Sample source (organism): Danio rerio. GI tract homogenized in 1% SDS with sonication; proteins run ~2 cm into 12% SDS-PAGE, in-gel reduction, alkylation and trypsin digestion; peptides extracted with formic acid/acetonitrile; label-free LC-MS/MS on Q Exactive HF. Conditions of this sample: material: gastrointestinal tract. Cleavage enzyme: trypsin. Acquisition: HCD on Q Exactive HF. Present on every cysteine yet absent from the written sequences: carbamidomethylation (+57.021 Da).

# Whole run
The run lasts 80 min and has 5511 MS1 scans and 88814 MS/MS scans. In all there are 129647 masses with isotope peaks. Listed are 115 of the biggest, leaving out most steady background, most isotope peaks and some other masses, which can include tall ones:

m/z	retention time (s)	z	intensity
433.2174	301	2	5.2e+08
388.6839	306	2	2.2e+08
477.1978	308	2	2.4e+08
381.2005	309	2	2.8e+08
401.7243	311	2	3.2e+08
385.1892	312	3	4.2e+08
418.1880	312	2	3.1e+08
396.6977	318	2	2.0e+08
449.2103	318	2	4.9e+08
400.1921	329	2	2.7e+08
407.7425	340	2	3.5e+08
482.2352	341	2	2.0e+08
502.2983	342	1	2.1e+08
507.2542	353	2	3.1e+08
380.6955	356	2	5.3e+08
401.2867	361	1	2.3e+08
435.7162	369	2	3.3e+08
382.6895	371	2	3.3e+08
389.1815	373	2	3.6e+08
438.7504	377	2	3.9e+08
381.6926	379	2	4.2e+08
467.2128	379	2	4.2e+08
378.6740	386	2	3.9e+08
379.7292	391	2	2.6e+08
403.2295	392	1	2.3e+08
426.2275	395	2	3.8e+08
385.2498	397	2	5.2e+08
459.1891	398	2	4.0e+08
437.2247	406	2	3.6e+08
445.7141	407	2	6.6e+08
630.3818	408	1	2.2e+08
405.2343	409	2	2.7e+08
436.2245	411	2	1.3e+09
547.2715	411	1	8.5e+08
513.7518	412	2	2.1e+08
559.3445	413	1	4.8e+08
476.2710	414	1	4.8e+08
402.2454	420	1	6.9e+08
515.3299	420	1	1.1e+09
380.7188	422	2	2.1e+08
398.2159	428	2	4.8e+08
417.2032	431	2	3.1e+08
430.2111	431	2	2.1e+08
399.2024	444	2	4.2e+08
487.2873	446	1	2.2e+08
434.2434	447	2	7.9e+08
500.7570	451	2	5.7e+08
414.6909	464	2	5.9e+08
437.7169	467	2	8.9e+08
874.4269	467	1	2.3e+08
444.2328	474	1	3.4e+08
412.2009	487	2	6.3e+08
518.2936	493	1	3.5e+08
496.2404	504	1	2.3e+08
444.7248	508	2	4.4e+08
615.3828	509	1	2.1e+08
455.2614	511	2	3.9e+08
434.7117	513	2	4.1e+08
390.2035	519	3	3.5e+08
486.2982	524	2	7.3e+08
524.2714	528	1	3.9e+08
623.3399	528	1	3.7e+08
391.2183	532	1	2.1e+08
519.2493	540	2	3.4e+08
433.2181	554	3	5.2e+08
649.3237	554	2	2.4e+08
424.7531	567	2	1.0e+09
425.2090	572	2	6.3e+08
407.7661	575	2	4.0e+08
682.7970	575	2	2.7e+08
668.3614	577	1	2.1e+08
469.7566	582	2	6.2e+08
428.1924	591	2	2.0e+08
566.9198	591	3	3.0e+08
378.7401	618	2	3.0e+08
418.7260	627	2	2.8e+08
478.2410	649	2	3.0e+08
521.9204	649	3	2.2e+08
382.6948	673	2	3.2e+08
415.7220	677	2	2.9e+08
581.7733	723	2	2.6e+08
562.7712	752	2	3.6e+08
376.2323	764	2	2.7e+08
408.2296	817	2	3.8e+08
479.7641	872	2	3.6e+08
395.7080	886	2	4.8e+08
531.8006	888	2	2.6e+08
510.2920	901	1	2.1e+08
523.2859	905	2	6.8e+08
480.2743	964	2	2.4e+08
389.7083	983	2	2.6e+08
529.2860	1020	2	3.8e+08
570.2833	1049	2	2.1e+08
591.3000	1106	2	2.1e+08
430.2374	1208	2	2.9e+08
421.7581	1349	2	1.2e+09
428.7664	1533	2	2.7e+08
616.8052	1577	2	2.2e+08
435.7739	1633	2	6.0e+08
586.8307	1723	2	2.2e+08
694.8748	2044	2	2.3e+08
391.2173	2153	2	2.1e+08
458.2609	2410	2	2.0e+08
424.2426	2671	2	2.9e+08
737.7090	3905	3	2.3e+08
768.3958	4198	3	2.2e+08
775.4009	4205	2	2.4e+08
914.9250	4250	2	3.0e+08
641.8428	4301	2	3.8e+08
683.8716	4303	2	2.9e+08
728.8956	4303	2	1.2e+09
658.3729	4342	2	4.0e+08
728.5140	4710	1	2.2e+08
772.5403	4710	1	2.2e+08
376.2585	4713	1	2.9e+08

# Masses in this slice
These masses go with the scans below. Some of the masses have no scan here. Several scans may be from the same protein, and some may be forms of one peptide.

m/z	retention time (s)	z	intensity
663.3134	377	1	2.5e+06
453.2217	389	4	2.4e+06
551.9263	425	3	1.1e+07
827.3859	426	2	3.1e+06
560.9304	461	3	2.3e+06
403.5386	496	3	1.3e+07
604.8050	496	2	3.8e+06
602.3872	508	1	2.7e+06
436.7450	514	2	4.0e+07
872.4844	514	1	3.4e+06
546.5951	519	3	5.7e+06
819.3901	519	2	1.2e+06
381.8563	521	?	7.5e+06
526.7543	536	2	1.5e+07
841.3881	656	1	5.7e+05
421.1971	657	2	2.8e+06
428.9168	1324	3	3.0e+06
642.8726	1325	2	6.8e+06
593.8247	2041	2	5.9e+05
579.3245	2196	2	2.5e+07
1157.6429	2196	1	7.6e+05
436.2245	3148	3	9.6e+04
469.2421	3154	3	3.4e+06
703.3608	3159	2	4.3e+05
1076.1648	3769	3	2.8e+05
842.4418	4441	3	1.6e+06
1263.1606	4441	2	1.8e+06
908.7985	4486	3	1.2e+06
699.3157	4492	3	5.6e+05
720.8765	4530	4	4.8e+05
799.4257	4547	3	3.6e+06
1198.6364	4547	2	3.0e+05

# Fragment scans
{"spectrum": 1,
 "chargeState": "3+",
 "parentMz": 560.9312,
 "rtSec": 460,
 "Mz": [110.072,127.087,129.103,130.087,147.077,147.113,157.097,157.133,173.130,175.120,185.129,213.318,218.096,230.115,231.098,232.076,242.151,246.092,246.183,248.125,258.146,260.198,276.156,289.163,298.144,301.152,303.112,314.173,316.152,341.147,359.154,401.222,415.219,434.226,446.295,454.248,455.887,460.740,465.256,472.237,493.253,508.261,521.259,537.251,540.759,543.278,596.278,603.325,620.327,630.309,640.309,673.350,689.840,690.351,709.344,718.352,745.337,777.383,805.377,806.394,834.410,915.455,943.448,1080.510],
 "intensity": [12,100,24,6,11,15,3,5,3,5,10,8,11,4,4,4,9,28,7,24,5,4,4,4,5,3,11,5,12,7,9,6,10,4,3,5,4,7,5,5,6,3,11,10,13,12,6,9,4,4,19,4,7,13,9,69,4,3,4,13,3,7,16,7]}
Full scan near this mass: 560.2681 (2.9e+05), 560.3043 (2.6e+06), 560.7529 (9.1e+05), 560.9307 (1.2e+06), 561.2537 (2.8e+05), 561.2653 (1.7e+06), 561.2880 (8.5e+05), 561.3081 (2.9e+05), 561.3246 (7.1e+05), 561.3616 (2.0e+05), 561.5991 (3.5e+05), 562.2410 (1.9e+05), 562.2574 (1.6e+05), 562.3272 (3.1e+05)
Rank 1: (carb)-AMGVAQHHDAVSGTEK - 0.60 / none of these - 0.40
Protein: Alpha-mannosidase (man2b1, A0A8M2BH83), if the peptide is right
Fragment matches:
147.113 → y1
276.156 → y2
434.226 → y4
521.259 → y5
620.327 → y6
806.394 → y8
943.448 → y9
1080.510 → y10
540.759 → y10 2+
640.309 → y12 2+
689.840 → y13 2+
718.352 → y14 2+
246.092 → b2
303.112 → b3
129.103 → y1-H2O
130.087 → y1-NH3
258.146 → y2-H2O
673.350 → y7-H2O
596.278 → y11-NH3 2+
709.344 → y14-H2O 2+
218.096 → a2
157.097 → int(GV)
231.098 → int(TE)
110.072 → Imm-H

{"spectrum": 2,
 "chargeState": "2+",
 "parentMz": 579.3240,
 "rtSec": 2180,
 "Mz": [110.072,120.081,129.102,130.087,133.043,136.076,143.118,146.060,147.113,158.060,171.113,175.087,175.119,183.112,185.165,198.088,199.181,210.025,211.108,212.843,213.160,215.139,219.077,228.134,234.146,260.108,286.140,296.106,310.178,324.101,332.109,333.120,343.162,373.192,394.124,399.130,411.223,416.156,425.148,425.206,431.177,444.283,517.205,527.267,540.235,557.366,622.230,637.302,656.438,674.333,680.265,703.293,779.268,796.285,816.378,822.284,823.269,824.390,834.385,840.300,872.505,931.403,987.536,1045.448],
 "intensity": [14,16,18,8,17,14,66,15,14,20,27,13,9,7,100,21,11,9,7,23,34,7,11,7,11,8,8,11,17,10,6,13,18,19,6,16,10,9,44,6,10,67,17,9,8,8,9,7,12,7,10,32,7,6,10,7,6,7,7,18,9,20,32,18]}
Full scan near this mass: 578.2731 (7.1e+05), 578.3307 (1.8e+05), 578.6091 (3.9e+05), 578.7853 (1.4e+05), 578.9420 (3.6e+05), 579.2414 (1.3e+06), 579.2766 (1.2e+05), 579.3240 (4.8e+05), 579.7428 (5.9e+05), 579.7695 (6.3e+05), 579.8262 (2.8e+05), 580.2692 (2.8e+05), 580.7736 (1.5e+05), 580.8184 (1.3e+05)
Rank 1: AVDSEVIPLSK - 0.99
Protein: Alpha-mannosidase (man2b1, A0A8M2BH83)
Fragment matches:
147.113 → y1
234.146 → y2
444.283 → y4
557.366 → y5
656.438 → y6
872.505 → y8
987.536 → y9
171.113 → b2
286.140 → b3
129.102 → y1-H2O
130.087 → y1-NH3
143.118 → a2
332.109 → int(DSE)
431.177 → int(VDSE)

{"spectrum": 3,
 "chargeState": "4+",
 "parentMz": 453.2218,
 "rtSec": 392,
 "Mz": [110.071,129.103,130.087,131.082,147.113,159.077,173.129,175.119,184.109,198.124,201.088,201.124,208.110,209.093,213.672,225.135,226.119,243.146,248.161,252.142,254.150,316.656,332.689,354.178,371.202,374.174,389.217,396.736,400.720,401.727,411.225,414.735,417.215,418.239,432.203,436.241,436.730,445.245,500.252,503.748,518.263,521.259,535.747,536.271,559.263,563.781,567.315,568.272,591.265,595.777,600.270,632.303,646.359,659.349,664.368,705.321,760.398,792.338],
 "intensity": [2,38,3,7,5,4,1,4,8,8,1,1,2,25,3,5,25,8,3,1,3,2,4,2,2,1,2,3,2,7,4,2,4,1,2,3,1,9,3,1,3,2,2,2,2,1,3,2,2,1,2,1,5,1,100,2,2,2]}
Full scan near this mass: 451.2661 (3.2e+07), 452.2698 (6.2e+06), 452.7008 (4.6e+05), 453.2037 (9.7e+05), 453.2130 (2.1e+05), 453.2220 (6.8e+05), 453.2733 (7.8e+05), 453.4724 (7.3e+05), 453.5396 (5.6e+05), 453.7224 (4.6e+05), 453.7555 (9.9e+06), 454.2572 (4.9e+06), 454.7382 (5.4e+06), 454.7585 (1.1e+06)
Rank 1: RAM(ox)GVAQHHDAVSGTEK - 0.65 / none of these - 0.35
Protein: Alpha-mannosidase (man2b1, A0A8M2BH83), if the peptide is right
Fragment matches:
147.113 → y1
521.259 → y5
432.203 → b4
595.777 → b11 2+
129.103 → y1-H2O
130.087 → y1-NH3
110.071 → Imm-H

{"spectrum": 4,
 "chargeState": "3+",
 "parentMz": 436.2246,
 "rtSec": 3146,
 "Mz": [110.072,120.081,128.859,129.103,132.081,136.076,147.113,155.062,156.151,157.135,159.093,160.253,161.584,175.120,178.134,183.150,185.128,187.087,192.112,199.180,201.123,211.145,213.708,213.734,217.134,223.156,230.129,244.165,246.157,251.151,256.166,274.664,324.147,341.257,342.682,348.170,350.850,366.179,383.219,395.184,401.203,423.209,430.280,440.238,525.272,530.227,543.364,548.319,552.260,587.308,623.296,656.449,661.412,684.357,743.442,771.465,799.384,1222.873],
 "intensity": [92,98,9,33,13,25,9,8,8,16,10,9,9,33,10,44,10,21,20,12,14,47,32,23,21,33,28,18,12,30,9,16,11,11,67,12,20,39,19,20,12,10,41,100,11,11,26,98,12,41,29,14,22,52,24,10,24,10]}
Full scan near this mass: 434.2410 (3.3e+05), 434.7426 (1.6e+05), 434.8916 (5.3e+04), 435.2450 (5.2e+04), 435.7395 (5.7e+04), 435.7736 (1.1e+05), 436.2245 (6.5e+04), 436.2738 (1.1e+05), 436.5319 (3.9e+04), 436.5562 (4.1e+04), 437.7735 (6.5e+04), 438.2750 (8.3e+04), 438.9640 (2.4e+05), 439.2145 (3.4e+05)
Rank 1: AWHIDPFGHAR - 0.90
Protein: Alpha-mannosidase (man2b1, A0A8M2BH83)
Fragment matches:
175.120 → y1
246.157 → y2
383.219 → y3
192.112 → y3 2+
440.238 → y4
587.308 → y5
684.357 → y6
342.682 → y6 2+
799.384 → y7
525.272 → y9 2+
395.184 → b3
623.296 → b5
423.209 → y4-NH3
230.129 → a2
223.156 → int(HI-CO)
251.151 → int(HI)
324.147 → int(WH)
366.179 → int(HID)
552.260 → int(WHID)
110.072 → Imm-H
120.081 → Imm-F
159.093 → Imm-W

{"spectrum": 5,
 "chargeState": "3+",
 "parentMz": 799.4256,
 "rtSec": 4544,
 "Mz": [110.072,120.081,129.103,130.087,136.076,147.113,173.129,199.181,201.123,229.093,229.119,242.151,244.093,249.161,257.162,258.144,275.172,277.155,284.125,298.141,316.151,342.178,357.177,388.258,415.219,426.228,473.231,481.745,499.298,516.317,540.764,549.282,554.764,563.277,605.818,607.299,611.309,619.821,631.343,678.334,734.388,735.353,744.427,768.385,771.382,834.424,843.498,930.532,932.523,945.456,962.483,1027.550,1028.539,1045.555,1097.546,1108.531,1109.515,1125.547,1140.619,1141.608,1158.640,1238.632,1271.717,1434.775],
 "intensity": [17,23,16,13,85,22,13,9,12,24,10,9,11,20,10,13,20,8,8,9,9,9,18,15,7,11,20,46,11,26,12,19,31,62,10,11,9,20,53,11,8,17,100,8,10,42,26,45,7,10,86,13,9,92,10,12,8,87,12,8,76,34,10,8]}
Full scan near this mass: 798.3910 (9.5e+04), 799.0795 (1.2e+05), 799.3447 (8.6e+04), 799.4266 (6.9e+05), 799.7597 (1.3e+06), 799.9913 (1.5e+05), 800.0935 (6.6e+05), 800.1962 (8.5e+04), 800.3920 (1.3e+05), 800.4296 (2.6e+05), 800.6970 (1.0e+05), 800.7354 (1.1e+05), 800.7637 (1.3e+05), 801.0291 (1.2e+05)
Rank 1: NNIQHAGVQYILDSVIDQLQK - 0.99
Protein: Alpha-mannosidase (man2b1, A0A8M2BH83)
Fragment matches:
147.113 → y1
275.172 → y2
388.258 → y3
516.317 → y4
631.343 → y5
744.427 → y6
843.498 → y7
930.532 → y8
1045.555 → y9
1158.640 → y10
1271.717 → y11
1141.608 → y20 2+
229.093 → b2
342.178 → b3
607.299 → b5
678.334 → b6
735.353 → b7
834.424 → b8
962.483 → b9
481.745 → b9 2+
1125.547 → b10
563.277 → b10 2+
1238.632 → b11
619.821 → b11 2+
129.103 → y1-H2O
130.087 → y1-NH3
257.162 → y2-H2O
258.144 → y2-NH3
1027.550 → y9-H2O
1140.619 → y10-H2O
945.456 → b9-NH3
473.231 → b9-NH3 2+
1108.531 → b10-NH3
554.764 → b10-NH3 2+
611.309 → b11-NH3 2+
768.385 → b14-H2O 2+
1097.546 → a10
201.123 → int(LD-CO)
229.119 → int(LD)
242.151 → int(IQ)
244.093 → int(DQ)
249.161 → int(YI-CO)
277.155 → int(YI)
298.141 → int(LDS-H2O)
316.151 → int(LDS)
357.177 → int(IDQ)
415.219 → int(LDSV)
110.072 → Imm-H
136.076 → Imm-Y

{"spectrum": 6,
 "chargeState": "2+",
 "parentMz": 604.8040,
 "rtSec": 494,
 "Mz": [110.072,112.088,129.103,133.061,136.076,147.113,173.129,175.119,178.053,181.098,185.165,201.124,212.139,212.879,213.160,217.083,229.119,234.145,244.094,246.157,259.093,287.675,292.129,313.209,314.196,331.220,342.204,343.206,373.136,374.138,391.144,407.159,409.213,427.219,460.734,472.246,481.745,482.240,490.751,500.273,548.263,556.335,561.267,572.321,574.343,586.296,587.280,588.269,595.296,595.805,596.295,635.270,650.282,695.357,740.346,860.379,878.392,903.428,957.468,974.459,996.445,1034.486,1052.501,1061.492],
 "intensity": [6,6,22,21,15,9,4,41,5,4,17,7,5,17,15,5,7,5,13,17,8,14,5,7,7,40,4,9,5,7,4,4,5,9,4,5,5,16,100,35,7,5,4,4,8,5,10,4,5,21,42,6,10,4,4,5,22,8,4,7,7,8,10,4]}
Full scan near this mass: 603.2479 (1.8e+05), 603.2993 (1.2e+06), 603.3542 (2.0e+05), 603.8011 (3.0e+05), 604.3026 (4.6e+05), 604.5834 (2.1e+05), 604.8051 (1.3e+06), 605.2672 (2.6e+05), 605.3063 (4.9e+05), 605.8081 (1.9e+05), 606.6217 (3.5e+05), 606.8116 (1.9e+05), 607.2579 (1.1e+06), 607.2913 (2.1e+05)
Rank 1: LDYQDKDRR - 0.99
Protein: Alpha-mannosidase (man2b1, A0A8M2BH83)
Fragment matches:
175.119 → y1
331.220 → y2
574.343 → y4
287.675 → y4 2+
490.751 → y7 2+
548.263 → y8 2+
229.119 → b2
635.270 → b5
878.392 → b7
1034.486 → b8
313.209 → y2-H2O
314.196 → y2-NH3
556.335 → y4-H2O
481.745 → y7-H2O 2+
482.240 → y7-NH3 2+
860.379 → b7-H2O
201.124 → a2
595.805 → precursor-H2O 2+
596.295 → precursor-NH3 2+
244.094 → int(QD)
292.129 → int(YQ)
407.159 → int(DYQ)
112.088 → Imm-R-NH3
136.076 → Imm-Y

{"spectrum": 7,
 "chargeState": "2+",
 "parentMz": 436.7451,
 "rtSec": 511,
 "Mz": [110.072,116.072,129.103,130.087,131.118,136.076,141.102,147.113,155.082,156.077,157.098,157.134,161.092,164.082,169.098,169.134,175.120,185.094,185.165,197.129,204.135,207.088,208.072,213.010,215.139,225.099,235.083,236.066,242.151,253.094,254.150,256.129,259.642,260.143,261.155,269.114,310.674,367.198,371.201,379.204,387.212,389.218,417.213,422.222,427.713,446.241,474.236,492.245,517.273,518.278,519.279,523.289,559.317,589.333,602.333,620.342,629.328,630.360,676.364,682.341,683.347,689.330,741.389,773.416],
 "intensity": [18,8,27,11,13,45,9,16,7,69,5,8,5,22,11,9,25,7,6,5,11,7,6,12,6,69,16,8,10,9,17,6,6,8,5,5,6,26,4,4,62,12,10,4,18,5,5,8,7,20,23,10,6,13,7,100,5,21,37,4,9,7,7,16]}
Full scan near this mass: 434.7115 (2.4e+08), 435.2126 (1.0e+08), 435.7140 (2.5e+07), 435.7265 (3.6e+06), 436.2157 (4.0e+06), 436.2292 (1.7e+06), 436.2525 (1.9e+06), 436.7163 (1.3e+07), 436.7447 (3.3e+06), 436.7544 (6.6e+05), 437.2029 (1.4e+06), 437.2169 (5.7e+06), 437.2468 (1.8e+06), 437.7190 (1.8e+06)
Rank 1: VPSSIQNK - 0.99
Protein: Alpha-mannosidase (man2b1, A0A8M2BH83)
Fragment matches:
147.113 → y1
261.155 → y2
389.218 → y3
589.333 → y5
676.364 → y6
773.416 → y7
387.212 → y7 2+
197.129 → b2
129.103 → y1-H2O
130.087 → y1-NH3
169.134 → a2

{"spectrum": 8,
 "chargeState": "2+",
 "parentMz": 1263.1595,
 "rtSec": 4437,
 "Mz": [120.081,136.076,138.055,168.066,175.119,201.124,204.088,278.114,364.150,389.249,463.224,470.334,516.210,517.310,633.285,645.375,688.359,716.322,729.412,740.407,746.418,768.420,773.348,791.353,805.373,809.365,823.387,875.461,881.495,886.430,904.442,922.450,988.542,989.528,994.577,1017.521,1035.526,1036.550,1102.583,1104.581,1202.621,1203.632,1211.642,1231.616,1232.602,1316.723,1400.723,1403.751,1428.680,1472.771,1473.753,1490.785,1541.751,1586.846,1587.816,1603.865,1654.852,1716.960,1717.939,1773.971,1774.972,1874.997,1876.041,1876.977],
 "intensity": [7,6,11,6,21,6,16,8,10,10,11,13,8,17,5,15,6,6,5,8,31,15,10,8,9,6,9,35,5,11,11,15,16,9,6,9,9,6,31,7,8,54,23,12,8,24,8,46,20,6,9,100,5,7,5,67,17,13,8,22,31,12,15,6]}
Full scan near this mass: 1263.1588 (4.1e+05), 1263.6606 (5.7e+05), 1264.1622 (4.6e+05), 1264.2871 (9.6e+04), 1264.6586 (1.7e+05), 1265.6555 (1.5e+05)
Rank 1: VTFDSTTGLLSSLTNLETQQTIR - 0.99
Protein: Alpha-mannosidase (man2b1, A0A8M2BH83)
Fragment matches:
175.119 → y1
389.249 → y3
517.310 → y4
645.375 → y5
746.418 → y6
875.461 → y7
988.542 → y8
1102.583 → y9
1203.632 → y10
1316.723 → y11
1403.751 → y12
1490.785 → y13
1603.865 → y14
1716.960 → y15
1773.971 → y16
1874.997 → y17
201.124 → b2
463.224 → b4
809.365 → b8
922.450 → b9
1035.526 → b10
1472.771 → y13-H2O
1473.753 → y13-NH3
1586.846 → y14-NH3
633.285 → b6-H2O
791.353 → b8-H2O
904.442 → b9-H2O
1017.521 → b10-H2O
364.150 → int(TFD)
120.081 → Imm-F
1774.972 → y16 iso1

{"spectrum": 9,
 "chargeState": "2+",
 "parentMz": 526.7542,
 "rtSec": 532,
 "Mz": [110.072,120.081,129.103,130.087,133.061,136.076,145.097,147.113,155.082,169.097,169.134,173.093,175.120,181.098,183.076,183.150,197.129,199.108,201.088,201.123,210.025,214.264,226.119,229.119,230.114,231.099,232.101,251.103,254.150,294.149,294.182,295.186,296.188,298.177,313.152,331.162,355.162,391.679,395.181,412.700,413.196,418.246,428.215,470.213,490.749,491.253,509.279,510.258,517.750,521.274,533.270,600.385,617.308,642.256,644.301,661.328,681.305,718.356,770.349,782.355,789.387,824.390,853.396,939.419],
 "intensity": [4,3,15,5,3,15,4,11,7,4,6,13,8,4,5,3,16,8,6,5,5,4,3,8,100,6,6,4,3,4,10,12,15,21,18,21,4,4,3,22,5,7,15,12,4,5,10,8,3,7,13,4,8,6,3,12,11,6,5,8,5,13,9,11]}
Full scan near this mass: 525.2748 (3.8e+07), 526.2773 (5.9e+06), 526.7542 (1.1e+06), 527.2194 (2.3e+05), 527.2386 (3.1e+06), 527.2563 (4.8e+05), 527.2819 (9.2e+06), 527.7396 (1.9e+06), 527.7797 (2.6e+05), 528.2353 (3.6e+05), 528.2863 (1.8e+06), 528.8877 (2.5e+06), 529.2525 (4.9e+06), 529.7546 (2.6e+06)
Relative to scan 6, the neutral mass is about 156.10 Da lighter. Shared peaks include scan 6's b2 and y1. Moved by the same mass, divided by the ion's charge: scan 6's y4 to 418.246 (y3 here), y7 2+ to 412.700 (y6 2+ here), y8 2+ to 470.213 (y7 2+ here).
Rank 1: LDYQDKDR - 0.99
Protein: Alpha-mannosidase (man2b1, A0A8M2BH83)
Fragment matches:
175.120 → y1
418.246 → y3
533.270 → y4
661.328 → y5
824.390 → y6
412.700 → y6 2+
939.419 → y7
470.213 → y7 2+
229.119 → b2
644.301 → y5-NH3
201.123 → a2
517.750 → precursor-H2O 2+
136.076 → Imm-Y
Probable co-eluting peptide: EAATCNLM(ox)K (2+, m/z 527.24): y1 147.113, b2 201.088, y2 294.149, y4 521.274, y5 681.305, y6 782.355, y7 853.396

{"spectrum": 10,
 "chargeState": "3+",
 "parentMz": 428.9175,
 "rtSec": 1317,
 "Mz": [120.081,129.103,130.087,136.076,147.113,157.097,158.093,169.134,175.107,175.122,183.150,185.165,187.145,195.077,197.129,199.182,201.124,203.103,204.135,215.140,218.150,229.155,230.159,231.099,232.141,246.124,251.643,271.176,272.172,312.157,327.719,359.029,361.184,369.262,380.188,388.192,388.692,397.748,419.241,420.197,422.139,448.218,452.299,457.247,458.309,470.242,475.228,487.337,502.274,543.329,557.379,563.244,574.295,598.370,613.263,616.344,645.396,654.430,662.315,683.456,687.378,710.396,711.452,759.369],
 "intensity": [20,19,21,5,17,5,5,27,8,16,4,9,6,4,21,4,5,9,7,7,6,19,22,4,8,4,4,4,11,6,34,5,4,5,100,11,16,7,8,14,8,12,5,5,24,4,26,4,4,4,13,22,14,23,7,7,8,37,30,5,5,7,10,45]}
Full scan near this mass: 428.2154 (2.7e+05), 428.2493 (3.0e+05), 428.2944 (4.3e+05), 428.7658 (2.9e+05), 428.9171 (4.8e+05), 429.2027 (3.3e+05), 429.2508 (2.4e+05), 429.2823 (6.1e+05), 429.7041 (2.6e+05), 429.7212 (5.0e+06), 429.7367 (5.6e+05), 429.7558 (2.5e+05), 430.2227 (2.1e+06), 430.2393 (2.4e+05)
Rank 1: RIVTQLVNEGR - 0.90
Protein: Alpha-mannosidase (man2b1, A0A8M2BH83)
Fragment matches:
175.122 → y1
232.141 → y2
361.184 → y3
475.228 → y4
574.295 → y5
687.378 → y6
369.262 → b3
598.370 → b5
711.452 → b6
158.093 → y1-NH3
452.299 → b4-H2O
683.456 → a6

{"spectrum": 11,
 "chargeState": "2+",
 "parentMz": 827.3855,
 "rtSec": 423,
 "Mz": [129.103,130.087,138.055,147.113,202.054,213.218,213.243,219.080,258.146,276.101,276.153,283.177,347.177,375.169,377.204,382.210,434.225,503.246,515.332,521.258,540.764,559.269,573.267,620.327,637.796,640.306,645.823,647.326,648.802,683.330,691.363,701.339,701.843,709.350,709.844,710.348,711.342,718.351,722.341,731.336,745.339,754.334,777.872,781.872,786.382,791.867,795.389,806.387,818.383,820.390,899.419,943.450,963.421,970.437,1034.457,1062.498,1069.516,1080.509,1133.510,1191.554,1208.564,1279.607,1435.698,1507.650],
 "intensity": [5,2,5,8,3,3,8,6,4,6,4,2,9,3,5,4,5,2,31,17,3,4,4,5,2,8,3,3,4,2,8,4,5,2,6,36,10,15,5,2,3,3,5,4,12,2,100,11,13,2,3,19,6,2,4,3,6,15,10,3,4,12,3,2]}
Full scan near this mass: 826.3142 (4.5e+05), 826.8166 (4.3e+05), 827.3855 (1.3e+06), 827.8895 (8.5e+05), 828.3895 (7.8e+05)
Rank 1: AM(ox)GVAQHHDAVSGTEK - 0.99
Protein: Alpha-mannosidase (man2b1, A0A8M2BH83)
Fragment matches:
147.113 → y1
276.153 → y2
377.204 → y3
434.225 → y4
521.258 → y5
620.327 → y6
691.363 → y7
806.387 → y8
943.450 → y9
1080.509 → y10
540.764 → y10 2+
1208.564 → y11
1279.607 → y12
640.306 → y12 2+
1435.698 → y14
718.351 → y14 2+
791.867 → y15 2+
219.080 → b2
276.101 → b3
375.169 → b4
963.421 → b9
1034.457 → b10
1133.510 → b11
1507.650 → b15
754.334 → b15 2+
129.103 → y1-H2O
130.087 → y1-NH3
258.146 → y2-H2O
503.246 → y5-H2O
1062.498 → y10-H2O
1191.554 → y11-NH3
709.350 → y14-H2O 2+
709.844 → y14-NH3 2+
382.210 → b5-CH4SO
647.326 → b7-CH4SO
899.419 → b9-CH4SO
1069.516 → b11-CH4SO
745.339 → b15-H2O 2+
347.177 → a4
795.389 → precursor-CH4SO 2+
818.383 → precursor-H2O 2+

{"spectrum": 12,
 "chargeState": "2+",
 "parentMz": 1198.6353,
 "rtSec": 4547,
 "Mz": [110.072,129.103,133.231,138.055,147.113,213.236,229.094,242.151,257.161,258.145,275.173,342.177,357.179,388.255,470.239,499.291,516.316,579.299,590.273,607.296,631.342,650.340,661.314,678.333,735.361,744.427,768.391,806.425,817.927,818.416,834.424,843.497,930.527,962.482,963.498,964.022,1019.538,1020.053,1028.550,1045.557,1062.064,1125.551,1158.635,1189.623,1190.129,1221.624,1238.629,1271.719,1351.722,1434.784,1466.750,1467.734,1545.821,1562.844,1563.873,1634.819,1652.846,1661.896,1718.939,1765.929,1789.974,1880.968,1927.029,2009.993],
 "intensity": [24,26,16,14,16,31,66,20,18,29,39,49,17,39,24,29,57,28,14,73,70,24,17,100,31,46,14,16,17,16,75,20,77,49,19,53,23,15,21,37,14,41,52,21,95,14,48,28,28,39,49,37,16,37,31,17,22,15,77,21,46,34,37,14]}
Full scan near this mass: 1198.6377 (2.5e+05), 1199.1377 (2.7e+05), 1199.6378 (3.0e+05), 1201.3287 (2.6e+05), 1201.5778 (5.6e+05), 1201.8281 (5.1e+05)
The same neutral mass as scan 5, at another charge and at about the same time. Recurring here: scan 5's y4, y5, y6, y7, y8, y9, y10 and y11.
Rank 1: NNIQHAGVQYILDSVIDQLQK - 0.99
Protein: Alpha-mannosidase (man2b1, A0A8M2BH83)
Fragment matches:
147.113 → y1
275.173 → y2
388.255 → y3
516.316 → y4
631.342 → y5
744.427 → y6
843.497 → y7
930.527 → y8
1045.557 → y9
1158.635 → y10
1271.719 → y11
1434.784 → y12
1562.844 → y13
1718.939 → y15
1789.974 → y16
1927.029 → y17
964.022 → y17 2+
229.094 → b2
342.177 → b3
470.239 → b4
607.296 → b5
678.333 → b6
735.361 → b7
834.424 → b8
962.482 → b9
1125.551 → b10
1238.629 → b11
1351.722 → b12
1466.750 → b13
1652.846 → b15
1765.929 → b16
1880.968 → b17
129.103 → y1-H2O
257.161 → y2-H2O
258.145 → y2-NH3
499.291 → y4-NH3
1545.821 → y13-NH3
1019.538 → y18-NH3 2+
590.273 → b5-NH3
661.314 → b6-NH3
768.391 → b14-H2O 2+
1634.819 → b15-H2O
817.927 → b15-H2O 2+
818.416 → b15-NH3 2+
579.299 → a5
650.340 → a6
806.425 → a8
1189.623 → precursor-H2O 2+
1190.129 → precursor-NH3 2+
242.151 → int(IQ)
357.179 → int(IDQ)
110.072 → Imm-H

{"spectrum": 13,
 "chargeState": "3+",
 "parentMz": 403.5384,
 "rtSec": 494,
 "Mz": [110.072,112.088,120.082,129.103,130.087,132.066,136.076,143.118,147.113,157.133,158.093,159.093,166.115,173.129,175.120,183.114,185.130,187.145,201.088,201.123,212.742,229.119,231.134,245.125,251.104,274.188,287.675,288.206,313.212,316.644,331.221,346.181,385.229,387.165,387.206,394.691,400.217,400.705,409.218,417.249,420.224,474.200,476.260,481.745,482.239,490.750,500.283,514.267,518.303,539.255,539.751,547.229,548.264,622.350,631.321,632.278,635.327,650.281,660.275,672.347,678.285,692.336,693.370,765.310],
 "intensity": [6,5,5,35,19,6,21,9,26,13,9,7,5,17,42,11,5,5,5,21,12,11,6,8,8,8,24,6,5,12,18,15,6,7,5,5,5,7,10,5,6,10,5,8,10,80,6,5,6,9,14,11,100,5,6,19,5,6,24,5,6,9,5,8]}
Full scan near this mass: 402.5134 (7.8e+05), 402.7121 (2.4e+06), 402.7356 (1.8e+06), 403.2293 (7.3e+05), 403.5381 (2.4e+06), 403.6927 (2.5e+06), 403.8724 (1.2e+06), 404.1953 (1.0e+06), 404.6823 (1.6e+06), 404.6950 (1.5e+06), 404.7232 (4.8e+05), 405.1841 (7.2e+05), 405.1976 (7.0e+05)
Same neutral mass as scan 6, at another charge and at about the same time. Recurring here: scan 6's b2, y1, y2, y4 2+, y7 2+ and y8 2+.
Rank 1: LDYQDKDRR - 0.99
Protein: Alpha-mannosidase (man2b1, A0A8M2BH83)
Fragment matches:
175.120 → y1
331.221 → y2
166.115 → y2 2+
287.675 → y4 2+
409.218 → y6 2+
490.750 → y7 2+
548.264 → y8 2+
229.119 → b2
158.093 → y1-NH3
313.212 → y2-H2O
672.347 → y5-NH3
400.217 → y6-H2O 2+
400.705 → y6-NH3 2+
481.745 → y7-H2O 2+
482.239 → y7-NH3 2+
539.255 → y8-H2O 2+
539.751 → y8-NH3 2+
201.123 → a2
112.088 → Imm-R-NH3
136.076 → Imm-Y

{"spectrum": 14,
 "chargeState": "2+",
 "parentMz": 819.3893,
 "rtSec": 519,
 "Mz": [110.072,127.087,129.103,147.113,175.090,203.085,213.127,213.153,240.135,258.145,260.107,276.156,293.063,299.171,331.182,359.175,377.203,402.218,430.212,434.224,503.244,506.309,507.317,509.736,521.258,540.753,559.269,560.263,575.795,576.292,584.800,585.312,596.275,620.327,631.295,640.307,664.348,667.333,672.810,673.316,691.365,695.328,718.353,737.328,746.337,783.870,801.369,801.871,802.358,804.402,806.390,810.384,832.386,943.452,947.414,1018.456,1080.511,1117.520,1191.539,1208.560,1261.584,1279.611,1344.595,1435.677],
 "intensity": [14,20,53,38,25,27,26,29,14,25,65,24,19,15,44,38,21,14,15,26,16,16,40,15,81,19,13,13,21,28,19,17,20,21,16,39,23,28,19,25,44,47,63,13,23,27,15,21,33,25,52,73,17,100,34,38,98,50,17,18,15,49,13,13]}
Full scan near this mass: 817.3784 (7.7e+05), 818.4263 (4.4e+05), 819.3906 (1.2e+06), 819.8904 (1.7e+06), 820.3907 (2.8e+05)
Relative to scan 11, this peptide measures about 15.99 Da lighter. Shared peaks include that scan's y9, y10, y10 2+, y11, y12, y12 2+, y14 and y14 2+. Shifted by that mass: that scan's b2 to 203.085, b3 to 260.107, b4 to 359.175, b9 to 947.414, b10 to 1018.456.
Rank 1: AMGVAQHHDAVSGTEK - 0.99
Protein: Alpha-mannosidase (man2b1, A0A8M2BH83)
Fragment matches:
147.113 → y1
276.156 → y2
377.203 → y3
434.224 → y4
521.258 → y5
620.327 → y6
691.365 → y7
806.390 → y8
943.452 → y9
1080.511 → y10
540.753 → y10 2+
1208.560 → y11
1279.611 → y12
640.307 → y12 2+
1435.677 → y14
718.353 → y14 2+
783.870 → y15 2+
203.085 → b2
260.107 → b3
359.175 → b4
430.212 → b5
695.328 → b7
832.386 → b8
947.414 → b9
1018.456 → b10
509.736 → b10 2+
1117.520 → b11
559.269 → b11 2+
1261.584 → b13
631.295 → b13 2+
746.337 → b15 2+
129.103 → y1-H2O
258.145 → y2-H2O
503.244 → y5-H2O
1191.539 → y11-NH3
596.275 → y11-NH3 2+
1344.595 → b14-H2O
672.810 → b14-H2O 2+
737.328 → b15-H2O 2+
175.090 → a2
331.182 → a4
402.218 → a5
667.333 → a7
810.384 → precursor-H2O 2+
299.171 → int(VAQ)
110.072 → Imm-H
673.316 → b14-H2O 2+ iso1

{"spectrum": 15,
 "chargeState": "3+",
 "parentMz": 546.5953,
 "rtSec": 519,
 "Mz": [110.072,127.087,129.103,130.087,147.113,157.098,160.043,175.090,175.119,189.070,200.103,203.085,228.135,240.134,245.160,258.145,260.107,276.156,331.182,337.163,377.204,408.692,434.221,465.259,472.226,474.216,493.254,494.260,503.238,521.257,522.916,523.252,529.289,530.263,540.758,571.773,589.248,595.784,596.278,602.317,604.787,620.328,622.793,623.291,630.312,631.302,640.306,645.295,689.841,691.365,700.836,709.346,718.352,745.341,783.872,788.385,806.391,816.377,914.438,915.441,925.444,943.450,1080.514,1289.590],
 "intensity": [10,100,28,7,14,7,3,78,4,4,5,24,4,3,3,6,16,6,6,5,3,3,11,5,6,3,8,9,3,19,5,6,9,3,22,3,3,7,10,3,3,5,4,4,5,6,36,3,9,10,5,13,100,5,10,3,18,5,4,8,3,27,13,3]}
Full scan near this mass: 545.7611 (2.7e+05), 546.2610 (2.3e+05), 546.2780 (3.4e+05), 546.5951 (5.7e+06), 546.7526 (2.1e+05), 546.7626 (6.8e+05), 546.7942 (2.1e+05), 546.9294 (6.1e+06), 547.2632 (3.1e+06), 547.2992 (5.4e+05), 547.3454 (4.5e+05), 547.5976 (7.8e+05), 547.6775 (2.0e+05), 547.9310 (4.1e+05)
Same neutral mass as scan 14, in a different charge state and at about the same time. Recurring here: scan 14's y7, y8, y9, y10, y10 2+, y12 2+, y14 2+ and y15 2+.
Rank 1: AMGVAQHHDAVSGTEK - 0.99
Protein: Alpha-mannosidase (man2b1, A0A8M2BH83)
Fragment matches:
147.113 → y1
276.156 → y2
377.204 → y3
434.221 → y4
521.257 → y5
620.328 → y6
691.365 → y7
806.391 → y8
943.450 → y9
472.226 → y9 2+
1080.514 → y10
540.758 → y10 2+
604.787 → y11 2+
640.306 → y12 2+
689.841 → y13 2+
718.352 → y14 2+
783.872 → y15 2+
522.916 → y15 3+
203.085 → b2
260.107 → b3
474.216 → b9 2+
129.103 → y1-H2O
130.087 → y1-NH3
258.145 → y2-H2O
602.317 → y6-H2O
788.385 → y8-H2O
925.444 → y9-H2O
595.784 → y11-H2O 2+
596.278 → y11-NH3 2+
709.346 → y14-H2O 2+
175.090 → a2
157.098 → int(GV)
189.070 → int(MG)
200.103 → int(AQ)
228.135 → int(GVA)
337.163 → int(AQH)
110.072 → Imm-H
523.252 → y15 3+ iso1

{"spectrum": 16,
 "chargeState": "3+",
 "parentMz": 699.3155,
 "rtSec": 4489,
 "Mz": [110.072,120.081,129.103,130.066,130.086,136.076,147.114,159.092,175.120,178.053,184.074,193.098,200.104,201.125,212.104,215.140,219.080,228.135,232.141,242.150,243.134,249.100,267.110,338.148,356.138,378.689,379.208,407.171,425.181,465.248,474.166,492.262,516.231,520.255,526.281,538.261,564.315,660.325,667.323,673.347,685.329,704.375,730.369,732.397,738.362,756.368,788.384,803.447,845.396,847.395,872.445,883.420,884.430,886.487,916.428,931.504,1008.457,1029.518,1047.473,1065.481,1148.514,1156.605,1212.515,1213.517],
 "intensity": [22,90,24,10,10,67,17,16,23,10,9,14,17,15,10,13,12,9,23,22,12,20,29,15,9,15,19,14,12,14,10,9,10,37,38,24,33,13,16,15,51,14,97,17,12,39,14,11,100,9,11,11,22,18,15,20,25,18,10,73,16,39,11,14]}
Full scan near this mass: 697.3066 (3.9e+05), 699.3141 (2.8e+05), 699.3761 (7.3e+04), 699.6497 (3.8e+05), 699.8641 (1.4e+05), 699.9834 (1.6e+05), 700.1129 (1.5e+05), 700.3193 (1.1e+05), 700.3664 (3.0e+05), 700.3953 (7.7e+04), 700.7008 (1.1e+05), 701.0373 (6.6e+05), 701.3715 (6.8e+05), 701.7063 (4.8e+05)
Rank 1: EHASIFAQM(ox)GYDGFFFGR - 0.99
Protein: Alpha-mannosidase (man2b1, A0A8M2BH83)
Fragment matches:
175.120 → y1
232.141 → y2
379.208 → y3
526.281 → y4
673.347 → y5
730.369 → y6
845.396 → y7
1008.457 → y8
1065.481 → y9
1212.515 → y10
267.110 → b2
338.148 → b3
425.181 → b4
538.261 → b5
685.329 → b6
756.368 → b7
378.689 → b7 2+
884.430 → b8
516.231 → b9 2+
1047.473 → y9-H2O
1148.514 → y10-CH4SO
249.100 → b2-H2O
407.171 → b4-H2O
520.255 → b5-H2O
667.323 → b6-H2O
738.362 → b7-H2O
200.104 → int(AQ)
201.125 → int(SI)
110.072 → Imm-H
120.081 → Imm-F
136.076 → Imm-Y
1213.517 → y10 iso1

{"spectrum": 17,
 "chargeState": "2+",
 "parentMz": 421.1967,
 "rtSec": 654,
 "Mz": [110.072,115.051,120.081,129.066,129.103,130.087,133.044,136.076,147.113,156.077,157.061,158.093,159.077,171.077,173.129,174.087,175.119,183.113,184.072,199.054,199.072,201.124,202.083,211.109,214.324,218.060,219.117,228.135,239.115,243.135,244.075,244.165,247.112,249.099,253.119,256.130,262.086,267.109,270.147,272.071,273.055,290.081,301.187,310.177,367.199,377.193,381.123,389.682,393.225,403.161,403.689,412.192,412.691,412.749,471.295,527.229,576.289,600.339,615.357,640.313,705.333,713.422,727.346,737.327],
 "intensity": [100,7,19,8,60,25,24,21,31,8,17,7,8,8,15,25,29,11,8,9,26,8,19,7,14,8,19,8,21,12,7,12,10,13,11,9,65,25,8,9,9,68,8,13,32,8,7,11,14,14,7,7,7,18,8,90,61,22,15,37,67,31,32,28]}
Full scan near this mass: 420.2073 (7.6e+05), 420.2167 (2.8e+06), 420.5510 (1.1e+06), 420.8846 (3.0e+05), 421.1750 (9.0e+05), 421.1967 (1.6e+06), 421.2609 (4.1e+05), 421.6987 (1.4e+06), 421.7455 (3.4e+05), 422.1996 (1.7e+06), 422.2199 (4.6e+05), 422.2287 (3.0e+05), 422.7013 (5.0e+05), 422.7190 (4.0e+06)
Rank 1: NSICGYK - 0.98
Protein: Alpha-mannosidase (man2b1, A0A8M2BH83)
Fragment matches:
147.113 → y1
310.177 → y2
367.199 → y3
527.229 → y4
640.313 → y5
727.346 → y6
202.083 → b2
129.103 → y1-H2O
130.087 → y1-NH3
184.072 → b2-H2O
174.087 → a2
412.192 → precursor-H2O 2+
381.123 → int(CGY)
133.044 → Imm-C(cam)
136.076 → Imm-Y
412.691 → precursor-H2O 2+ iso1

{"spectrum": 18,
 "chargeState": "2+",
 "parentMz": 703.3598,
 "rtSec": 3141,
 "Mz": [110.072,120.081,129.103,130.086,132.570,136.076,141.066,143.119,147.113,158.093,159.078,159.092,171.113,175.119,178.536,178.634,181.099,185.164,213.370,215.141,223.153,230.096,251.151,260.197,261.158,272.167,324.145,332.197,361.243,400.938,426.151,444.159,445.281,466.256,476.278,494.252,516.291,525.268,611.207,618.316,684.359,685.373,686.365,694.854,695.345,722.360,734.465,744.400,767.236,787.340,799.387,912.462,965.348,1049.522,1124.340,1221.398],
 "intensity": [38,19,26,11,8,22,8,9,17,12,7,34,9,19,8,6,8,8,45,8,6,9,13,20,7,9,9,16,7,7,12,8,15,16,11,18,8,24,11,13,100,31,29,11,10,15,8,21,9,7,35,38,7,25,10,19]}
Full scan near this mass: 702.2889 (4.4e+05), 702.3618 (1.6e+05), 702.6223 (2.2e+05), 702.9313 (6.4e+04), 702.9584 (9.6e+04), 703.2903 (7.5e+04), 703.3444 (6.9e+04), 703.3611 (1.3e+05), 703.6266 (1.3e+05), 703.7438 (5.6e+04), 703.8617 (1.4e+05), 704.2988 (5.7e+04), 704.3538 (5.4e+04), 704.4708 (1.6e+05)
Relative to scan 4, the neutral mass is about 99.05 Da heavier. The peaks in common include that scan's y1, y6, y7 and y9 2+. Shifted by that mass: scan 4's b5 to 722.360 (b6 here).
Rank 1: VAWHIDPFGHAR - 0.99
Protein: Alpha-mannosidase (man2b1, A0A8M2BH83)
Fragment matches:
175.119 → y1
684.359 → y6
799.387 → y7
912.462 → y8
1049.522 → y9
525.268 → y9 2+
171.113 → b2
494.252 → b4
722.360 → b6
158.093 → y1-NH3
143.119 → a2
466.256 → a4
694.854 → precursor-NH3 2+
251.151 → int(HI)
324.145 → int(WH)
110.072 → Imm-H
120.081 → Imm-F
159.092 → Imm-W

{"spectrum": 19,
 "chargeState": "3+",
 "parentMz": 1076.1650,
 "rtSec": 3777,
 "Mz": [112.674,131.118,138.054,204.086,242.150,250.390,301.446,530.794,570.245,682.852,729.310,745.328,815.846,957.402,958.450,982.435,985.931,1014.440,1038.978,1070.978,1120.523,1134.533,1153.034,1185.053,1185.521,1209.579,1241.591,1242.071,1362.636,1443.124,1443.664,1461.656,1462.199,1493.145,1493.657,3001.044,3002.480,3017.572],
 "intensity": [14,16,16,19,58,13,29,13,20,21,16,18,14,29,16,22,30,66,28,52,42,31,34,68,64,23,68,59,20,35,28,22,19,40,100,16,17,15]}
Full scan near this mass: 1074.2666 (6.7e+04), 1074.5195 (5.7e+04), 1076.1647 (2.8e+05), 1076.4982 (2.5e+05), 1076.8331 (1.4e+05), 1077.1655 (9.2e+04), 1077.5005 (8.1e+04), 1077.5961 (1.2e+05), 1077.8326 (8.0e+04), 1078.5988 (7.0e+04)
Rank 1: LQTCNQLEVLGGPTSTSGPFGEGDSDTM(ox)RR - 0.90
Protein: Alpha-mannosidase (man2b1, A0A8M2BH83)
Fragment matches:
570.245 → y10 2+
957.402 → y18 2+
985.931 → y19 2+
1014.440 → y20 2+
1070.978 → y21 2+
1120.523 → y22 2+
1185.053 → y23 2+
1241.591 → y24 2+
1362.636 → y26 2+
1493.145 → y28 2+
242.150 → b2
745.328 → b6
982.435 → y20-CH4SO 2+
1038.978 → y21-CH4SO 2+
1153.034 → y23-CH4SO 2+
1209.579 → y24-CH4SO 2+
1493.657 → y28 2+ iso1

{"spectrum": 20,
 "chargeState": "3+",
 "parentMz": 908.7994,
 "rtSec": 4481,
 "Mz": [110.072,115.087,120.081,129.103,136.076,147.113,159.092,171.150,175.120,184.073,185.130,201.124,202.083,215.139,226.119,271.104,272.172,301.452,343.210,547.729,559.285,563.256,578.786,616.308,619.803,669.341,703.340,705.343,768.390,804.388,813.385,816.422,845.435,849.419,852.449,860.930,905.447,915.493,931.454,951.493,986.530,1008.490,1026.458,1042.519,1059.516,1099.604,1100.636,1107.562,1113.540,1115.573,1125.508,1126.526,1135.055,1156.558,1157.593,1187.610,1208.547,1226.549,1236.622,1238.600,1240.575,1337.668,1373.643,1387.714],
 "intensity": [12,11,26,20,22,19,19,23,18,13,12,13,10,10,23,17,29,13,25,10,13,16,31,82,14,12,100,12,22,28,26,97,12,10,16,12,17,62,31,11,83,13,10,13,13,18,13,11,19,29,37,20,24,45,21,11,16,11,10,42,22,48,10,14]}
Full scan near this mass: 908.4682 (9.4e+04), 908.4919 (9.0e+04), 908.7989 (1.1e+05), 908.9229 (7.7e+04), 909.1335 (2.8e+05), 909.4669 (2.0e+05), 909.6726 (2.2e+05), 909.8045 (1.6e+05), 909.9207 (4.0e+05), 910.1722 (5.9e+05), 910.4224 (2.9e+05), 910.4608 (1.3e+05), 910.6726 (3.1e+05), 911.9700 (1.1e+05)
Rank 1: LATGWAHCEVLVSNSLAVLSGSEAPR - 0.99
Protein: Alpha-mannosidase (man2b1, A0A8M2BH83)
Fragment matches:
175.120 → y1
272.172 → y2
343.210 → y3
559.285 → y5
616.308 → y6
703.340 → y7
816.422 → y8
915.493 → y9
986.530 → y10
1099.604 → y11
1387.714 → y14
185.130 → b2
1026.458 → b9
1125.508 → b10
563.256 → b10 2+
1238.600 → b11
619.803 → b11 2+
1337.668 → b12
669.341 → b12 2+
813.385 → b15 2+
905.447 → b17 2+
804.388 → b15-H2O 2+
860.930 → b16-H2O 2+
184.073 → int(SN-H2O)
201.124 → int(SL)
202.083 → int(SN)
110.072 → Imm-H
159.092 → Imm-W

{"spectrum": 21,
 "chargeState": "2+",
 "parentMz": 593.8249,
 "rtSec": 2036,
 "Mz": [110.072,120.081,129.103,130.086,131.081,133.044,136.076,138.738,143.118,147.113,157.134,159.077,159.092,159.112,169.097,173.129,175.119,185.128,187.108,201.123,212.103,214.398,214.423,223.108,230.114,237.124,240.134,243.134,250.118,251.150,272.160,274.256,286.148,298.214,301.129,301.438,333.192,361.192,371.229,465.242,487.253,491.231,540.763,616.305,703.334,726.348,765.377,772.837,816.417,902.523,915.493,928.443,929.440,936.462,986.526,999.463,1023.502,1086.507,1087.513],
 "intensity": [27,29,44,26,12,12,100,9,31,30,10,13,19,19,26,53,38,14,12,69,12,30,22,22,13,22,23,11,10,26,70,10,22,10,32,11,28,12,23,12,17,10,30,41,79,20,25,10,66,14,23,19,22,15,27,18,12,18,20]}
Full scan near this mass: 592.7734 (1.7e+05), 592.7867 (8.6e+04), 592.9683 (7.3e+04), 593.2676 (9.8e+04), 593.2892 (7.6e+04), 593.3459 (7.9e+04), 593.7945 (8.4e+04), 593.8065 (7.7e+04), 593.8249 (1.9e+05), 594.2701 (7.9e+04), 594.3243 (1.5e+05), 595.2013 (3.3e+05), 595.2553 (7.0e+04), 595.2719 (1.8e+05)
Relative to scan 20, the neutral mass is about 1537.74 Da lighter. The peaks in common include scan 20's y1, y6, y7, y8 and y10.
Rank 1: SLAVLSGSEAPR - 0.99
Protein: Alpha-mannosidase (man2b1, A0A8M2BH83)
Fragment matches:
175.119 → y1
616.305 → y6
703.334 → y7
816.417 → y8
986.526 → y10
201.123 → b2
272.160 → b3
371.229 → b4
173.129 → a2

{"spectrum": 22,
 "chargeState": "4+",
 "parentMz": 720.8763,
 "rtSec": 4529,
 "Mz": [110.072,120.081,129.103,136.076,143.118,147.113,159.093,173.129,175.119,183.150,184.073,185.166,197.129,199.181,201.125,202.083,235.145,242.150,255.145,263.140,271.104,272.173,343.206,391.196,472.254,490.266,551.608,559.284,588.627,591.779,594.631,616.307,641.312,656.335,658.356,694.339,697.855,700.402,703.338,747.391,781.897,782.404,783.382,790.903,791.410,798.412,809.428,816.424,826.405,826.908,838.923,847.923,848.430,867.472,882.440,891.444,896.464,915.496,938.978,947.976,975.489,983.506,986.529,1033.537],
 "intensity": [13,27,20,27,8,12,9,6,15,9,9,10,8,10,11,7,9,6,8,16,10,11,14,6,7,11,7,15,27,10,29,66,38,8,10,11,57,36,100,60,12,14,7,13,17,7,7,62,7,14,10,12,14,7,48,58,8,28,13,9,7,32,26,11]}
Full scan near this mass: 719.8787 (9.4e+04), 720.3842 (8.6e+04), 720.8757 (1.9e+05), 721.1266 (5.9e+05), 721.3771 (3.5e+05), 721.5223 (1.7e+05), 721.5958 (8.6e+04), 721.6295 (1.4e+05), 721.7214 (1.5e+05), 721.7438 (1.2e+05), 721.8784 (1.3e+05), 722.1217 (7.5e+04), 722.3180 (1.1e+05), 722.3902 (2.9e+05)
Against scan 20, this peptide measures about 156.10 Da heavier. The peaks in common include scan 20's y2, y3, y5, y6, y7, y8, y9 and y10. Shifted by that mass, divided by the ion's charge: that scan's b10 2+ to 641.312 (b11 2+ here), b11 2+ to 697.855 (b12 2+ here), b12 2+ to 747.391 (b13 2+ here), b15 2+ to 891.444 (b16 2+ here), b17 2+ to 983.506 (b18 2+ here).
Rank 1: RLATGWAHCEVLVSNSLAVLSGSEAPR - 0.99
Protein: Alpha-mannosidase (man2b1, A0A8M2BH83)
Fragment matches:
175.119 → y1
272.173 → y2
343.206 → y3
472.254 → y4
559.284 → y5
616.307 → y6
703.338 → y7
816.424 → y8
915.496 → y9
986.529 → y10
591.779 → b10 2+
641.312 → b11 2+
697.855 → b12 2+
747.391 → b13 2+
790.903 → b14 2+
847.923 → b15 2+
891.444 → b16 2+
594.631 → b16 3+
947.976 → b17 2+
983.506 → b18 2+
255.145 → y2-NH3
798.412 → y8-H2O
781.897 → b14-H2O 2+
838.923 → b15-H2O 2+
882.440 → b16-H2O 2+
938.978 → b17-H2O 2+
173.129 → int(SL-CO)
184.073 → int(SN-H2O)
201.125 → int(SL)
202.083 → int(SN)
110.072 → Imm-H
159.093 → Imm-W
782.404 → b14-H2O 2+ iso1
791.410 → b14 2+ iso1
848.430 → b15 2+ iso1

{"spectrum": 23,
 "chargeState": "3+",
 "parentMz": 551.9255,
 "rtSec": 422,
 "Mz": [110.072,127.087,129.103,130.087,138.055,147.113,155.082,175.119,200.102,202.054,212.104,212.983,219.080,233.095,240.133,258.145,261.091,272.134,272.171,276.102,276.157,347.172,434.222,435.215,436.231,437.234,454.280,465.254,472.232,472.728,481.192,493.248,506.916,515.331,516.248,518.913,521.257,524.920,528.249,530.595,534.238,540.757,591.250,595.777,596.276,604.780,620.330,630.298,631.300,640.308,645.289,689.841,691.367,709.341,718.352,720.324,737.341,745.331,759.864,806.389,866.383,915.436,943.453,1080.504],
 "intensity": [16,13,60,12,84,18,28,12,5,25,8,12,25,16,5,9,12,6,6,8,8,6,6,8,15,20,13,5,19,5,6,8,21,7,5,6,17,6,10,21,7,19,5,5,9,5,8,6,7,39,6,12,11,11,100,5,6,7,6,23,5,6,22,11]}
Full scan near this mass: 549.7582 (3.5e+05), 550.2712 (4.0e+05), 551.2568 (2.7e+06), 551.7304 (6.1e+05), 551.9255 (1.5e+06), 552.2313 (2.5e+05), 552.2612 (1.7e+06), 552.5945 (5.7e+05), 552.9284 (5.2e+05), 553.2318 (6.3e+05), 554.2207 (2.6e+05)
Same neutral mass as scan 11, at another charge and at about the same time. Shared peaks include that scan's y6, y7, y8, y9, y10, y10 2+, y12 2+ and y14 2+.
Rank 1: AM(ox)GVAQHHDAVSGTEK - 0.99
Protein: Alpha-mannosidase (man2b1, A0A8M2BH83)
Fragment matches:
147.113 → y1
276.157 → y2
434.222 → y4
521.257 → y5
620.330 → y6
691.367 → y7
806.389 → y8
943.453 → y9
472.232 → y9 2+
1080.504 → y10
540.757 → y10 2+
604.780 → y11 2+
640.308 → y12 2+
689.841 → y13 2+
718.352 → y14 2+
528.249 → y15 3+
219.080 → b2
276.102 → b3
129.103 → y1-H2O
130.087 → y1-NH3
258.145 → y2-H2O
595.777 → y11-H2O 2+
596.276 → y11-NH3 2+
631.300 → y12-H2O 2+
709.341 → y14-H2O 2+
155.082 → b2-CH4SO
212.104 → b3-CH4SO
745.331 → b15-H2O 2+
530.595 → precursor-CH4SO 3+
200.102 → int(AQ)
436.231 → int(VAQH)
110.072 → Imm-H

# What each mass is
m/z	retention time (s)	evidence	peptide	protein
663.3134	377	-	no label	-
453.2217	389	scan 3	RAM(ox)GVAQHHDAVSGTEK (uncertain)	man2b1, if the peptide is right
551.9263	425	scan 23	AM(ox)GVAQHHDAVSGTEK	man2b1
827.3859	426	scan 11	AM(ox)GVAQHHDAVSGTEK	man2b1
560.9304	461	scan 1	(carb)-AMGVAQHHDAVSGTEK (uncertain)	man2b1, if the peptide is right
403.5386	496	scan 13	LDYQDKDRR	man2b1
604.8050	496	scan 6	LDYQDKDRR	man2b1
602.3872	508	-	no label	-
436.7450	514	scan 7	VPSSIQNK	man2b1
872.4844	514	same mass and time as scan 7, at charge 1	VPSSIQNK	man2b1
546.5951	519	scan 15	AMGVAQHHDAVSGTEK	man2b1
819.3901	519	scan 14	AMGVAQHHDAVSGTEK	man2b1
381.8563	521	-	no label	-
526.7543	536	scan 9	LDYQDKDR	man2b1
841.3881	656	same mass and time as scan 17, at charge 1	NSICGYK	man2b1
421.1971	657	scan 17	NSICGYK	man2b1
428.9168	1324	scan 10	RIVTQLVNEGR	man2b1
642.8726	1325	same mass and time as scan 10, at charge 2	RIVTQLVNEGR	man2b1
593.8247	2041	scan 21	SLAVLSGSEAPR	man2b1
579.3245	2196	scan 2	AVDSEVIPLSK	man2b1
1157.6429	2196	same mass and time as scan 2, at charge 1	AVDSEVIPLSK	man2b1
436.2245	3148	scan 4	AWHIDPFGHAR	man2b1
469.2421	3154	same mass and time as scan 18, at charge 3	VAWHIDPFGHAR	man2b1
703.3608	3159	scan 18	VAWHIDPFGHAR	man2b1
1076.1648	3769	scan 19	LQTCNQLEVLGGPTSTSGPFGEGDSDTM(ox)RR	man2b1
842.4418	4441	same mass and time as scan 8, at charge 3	VTFDSTTGLLSSLTNLETQQTIR	man2b1
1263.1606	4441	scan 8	VTFDSTTGLLSSLTNLETQQTIR	man2b1
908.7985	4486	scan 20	LATGWAHCEVLVSNSLAVLSGSEAPR	man2b1
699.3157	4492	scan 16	EHASIFAQM(ox)GYDGFFFGR	man2b1
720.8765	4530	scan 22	RLATGWAHCEVLVSNSLAVLSGSEAPR	man2b1
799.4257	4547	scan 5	NNIQHAGVQYILDSVIDQLQK	man2b1
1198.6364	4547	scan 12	NNIQHAGVQYILDSVIDQLQK	man2b1

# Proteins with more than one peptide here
- Scans 2, 4, 5, 6, 7, 8, 9, 10, 11, 12, 13, 14, 15, 16, 17, 18, 19, 20, 21, 22 and 23: 16 peptides of Alpha-mannosidase (man2b1, A0A8M2BH83). These scans cover residues 28-34, 71-91, 118-128, 172-210, 390-435, 445-471, 525-535, 583-590 and 594-616 of its 984 residues. Scans 1 and 3 may belong here too.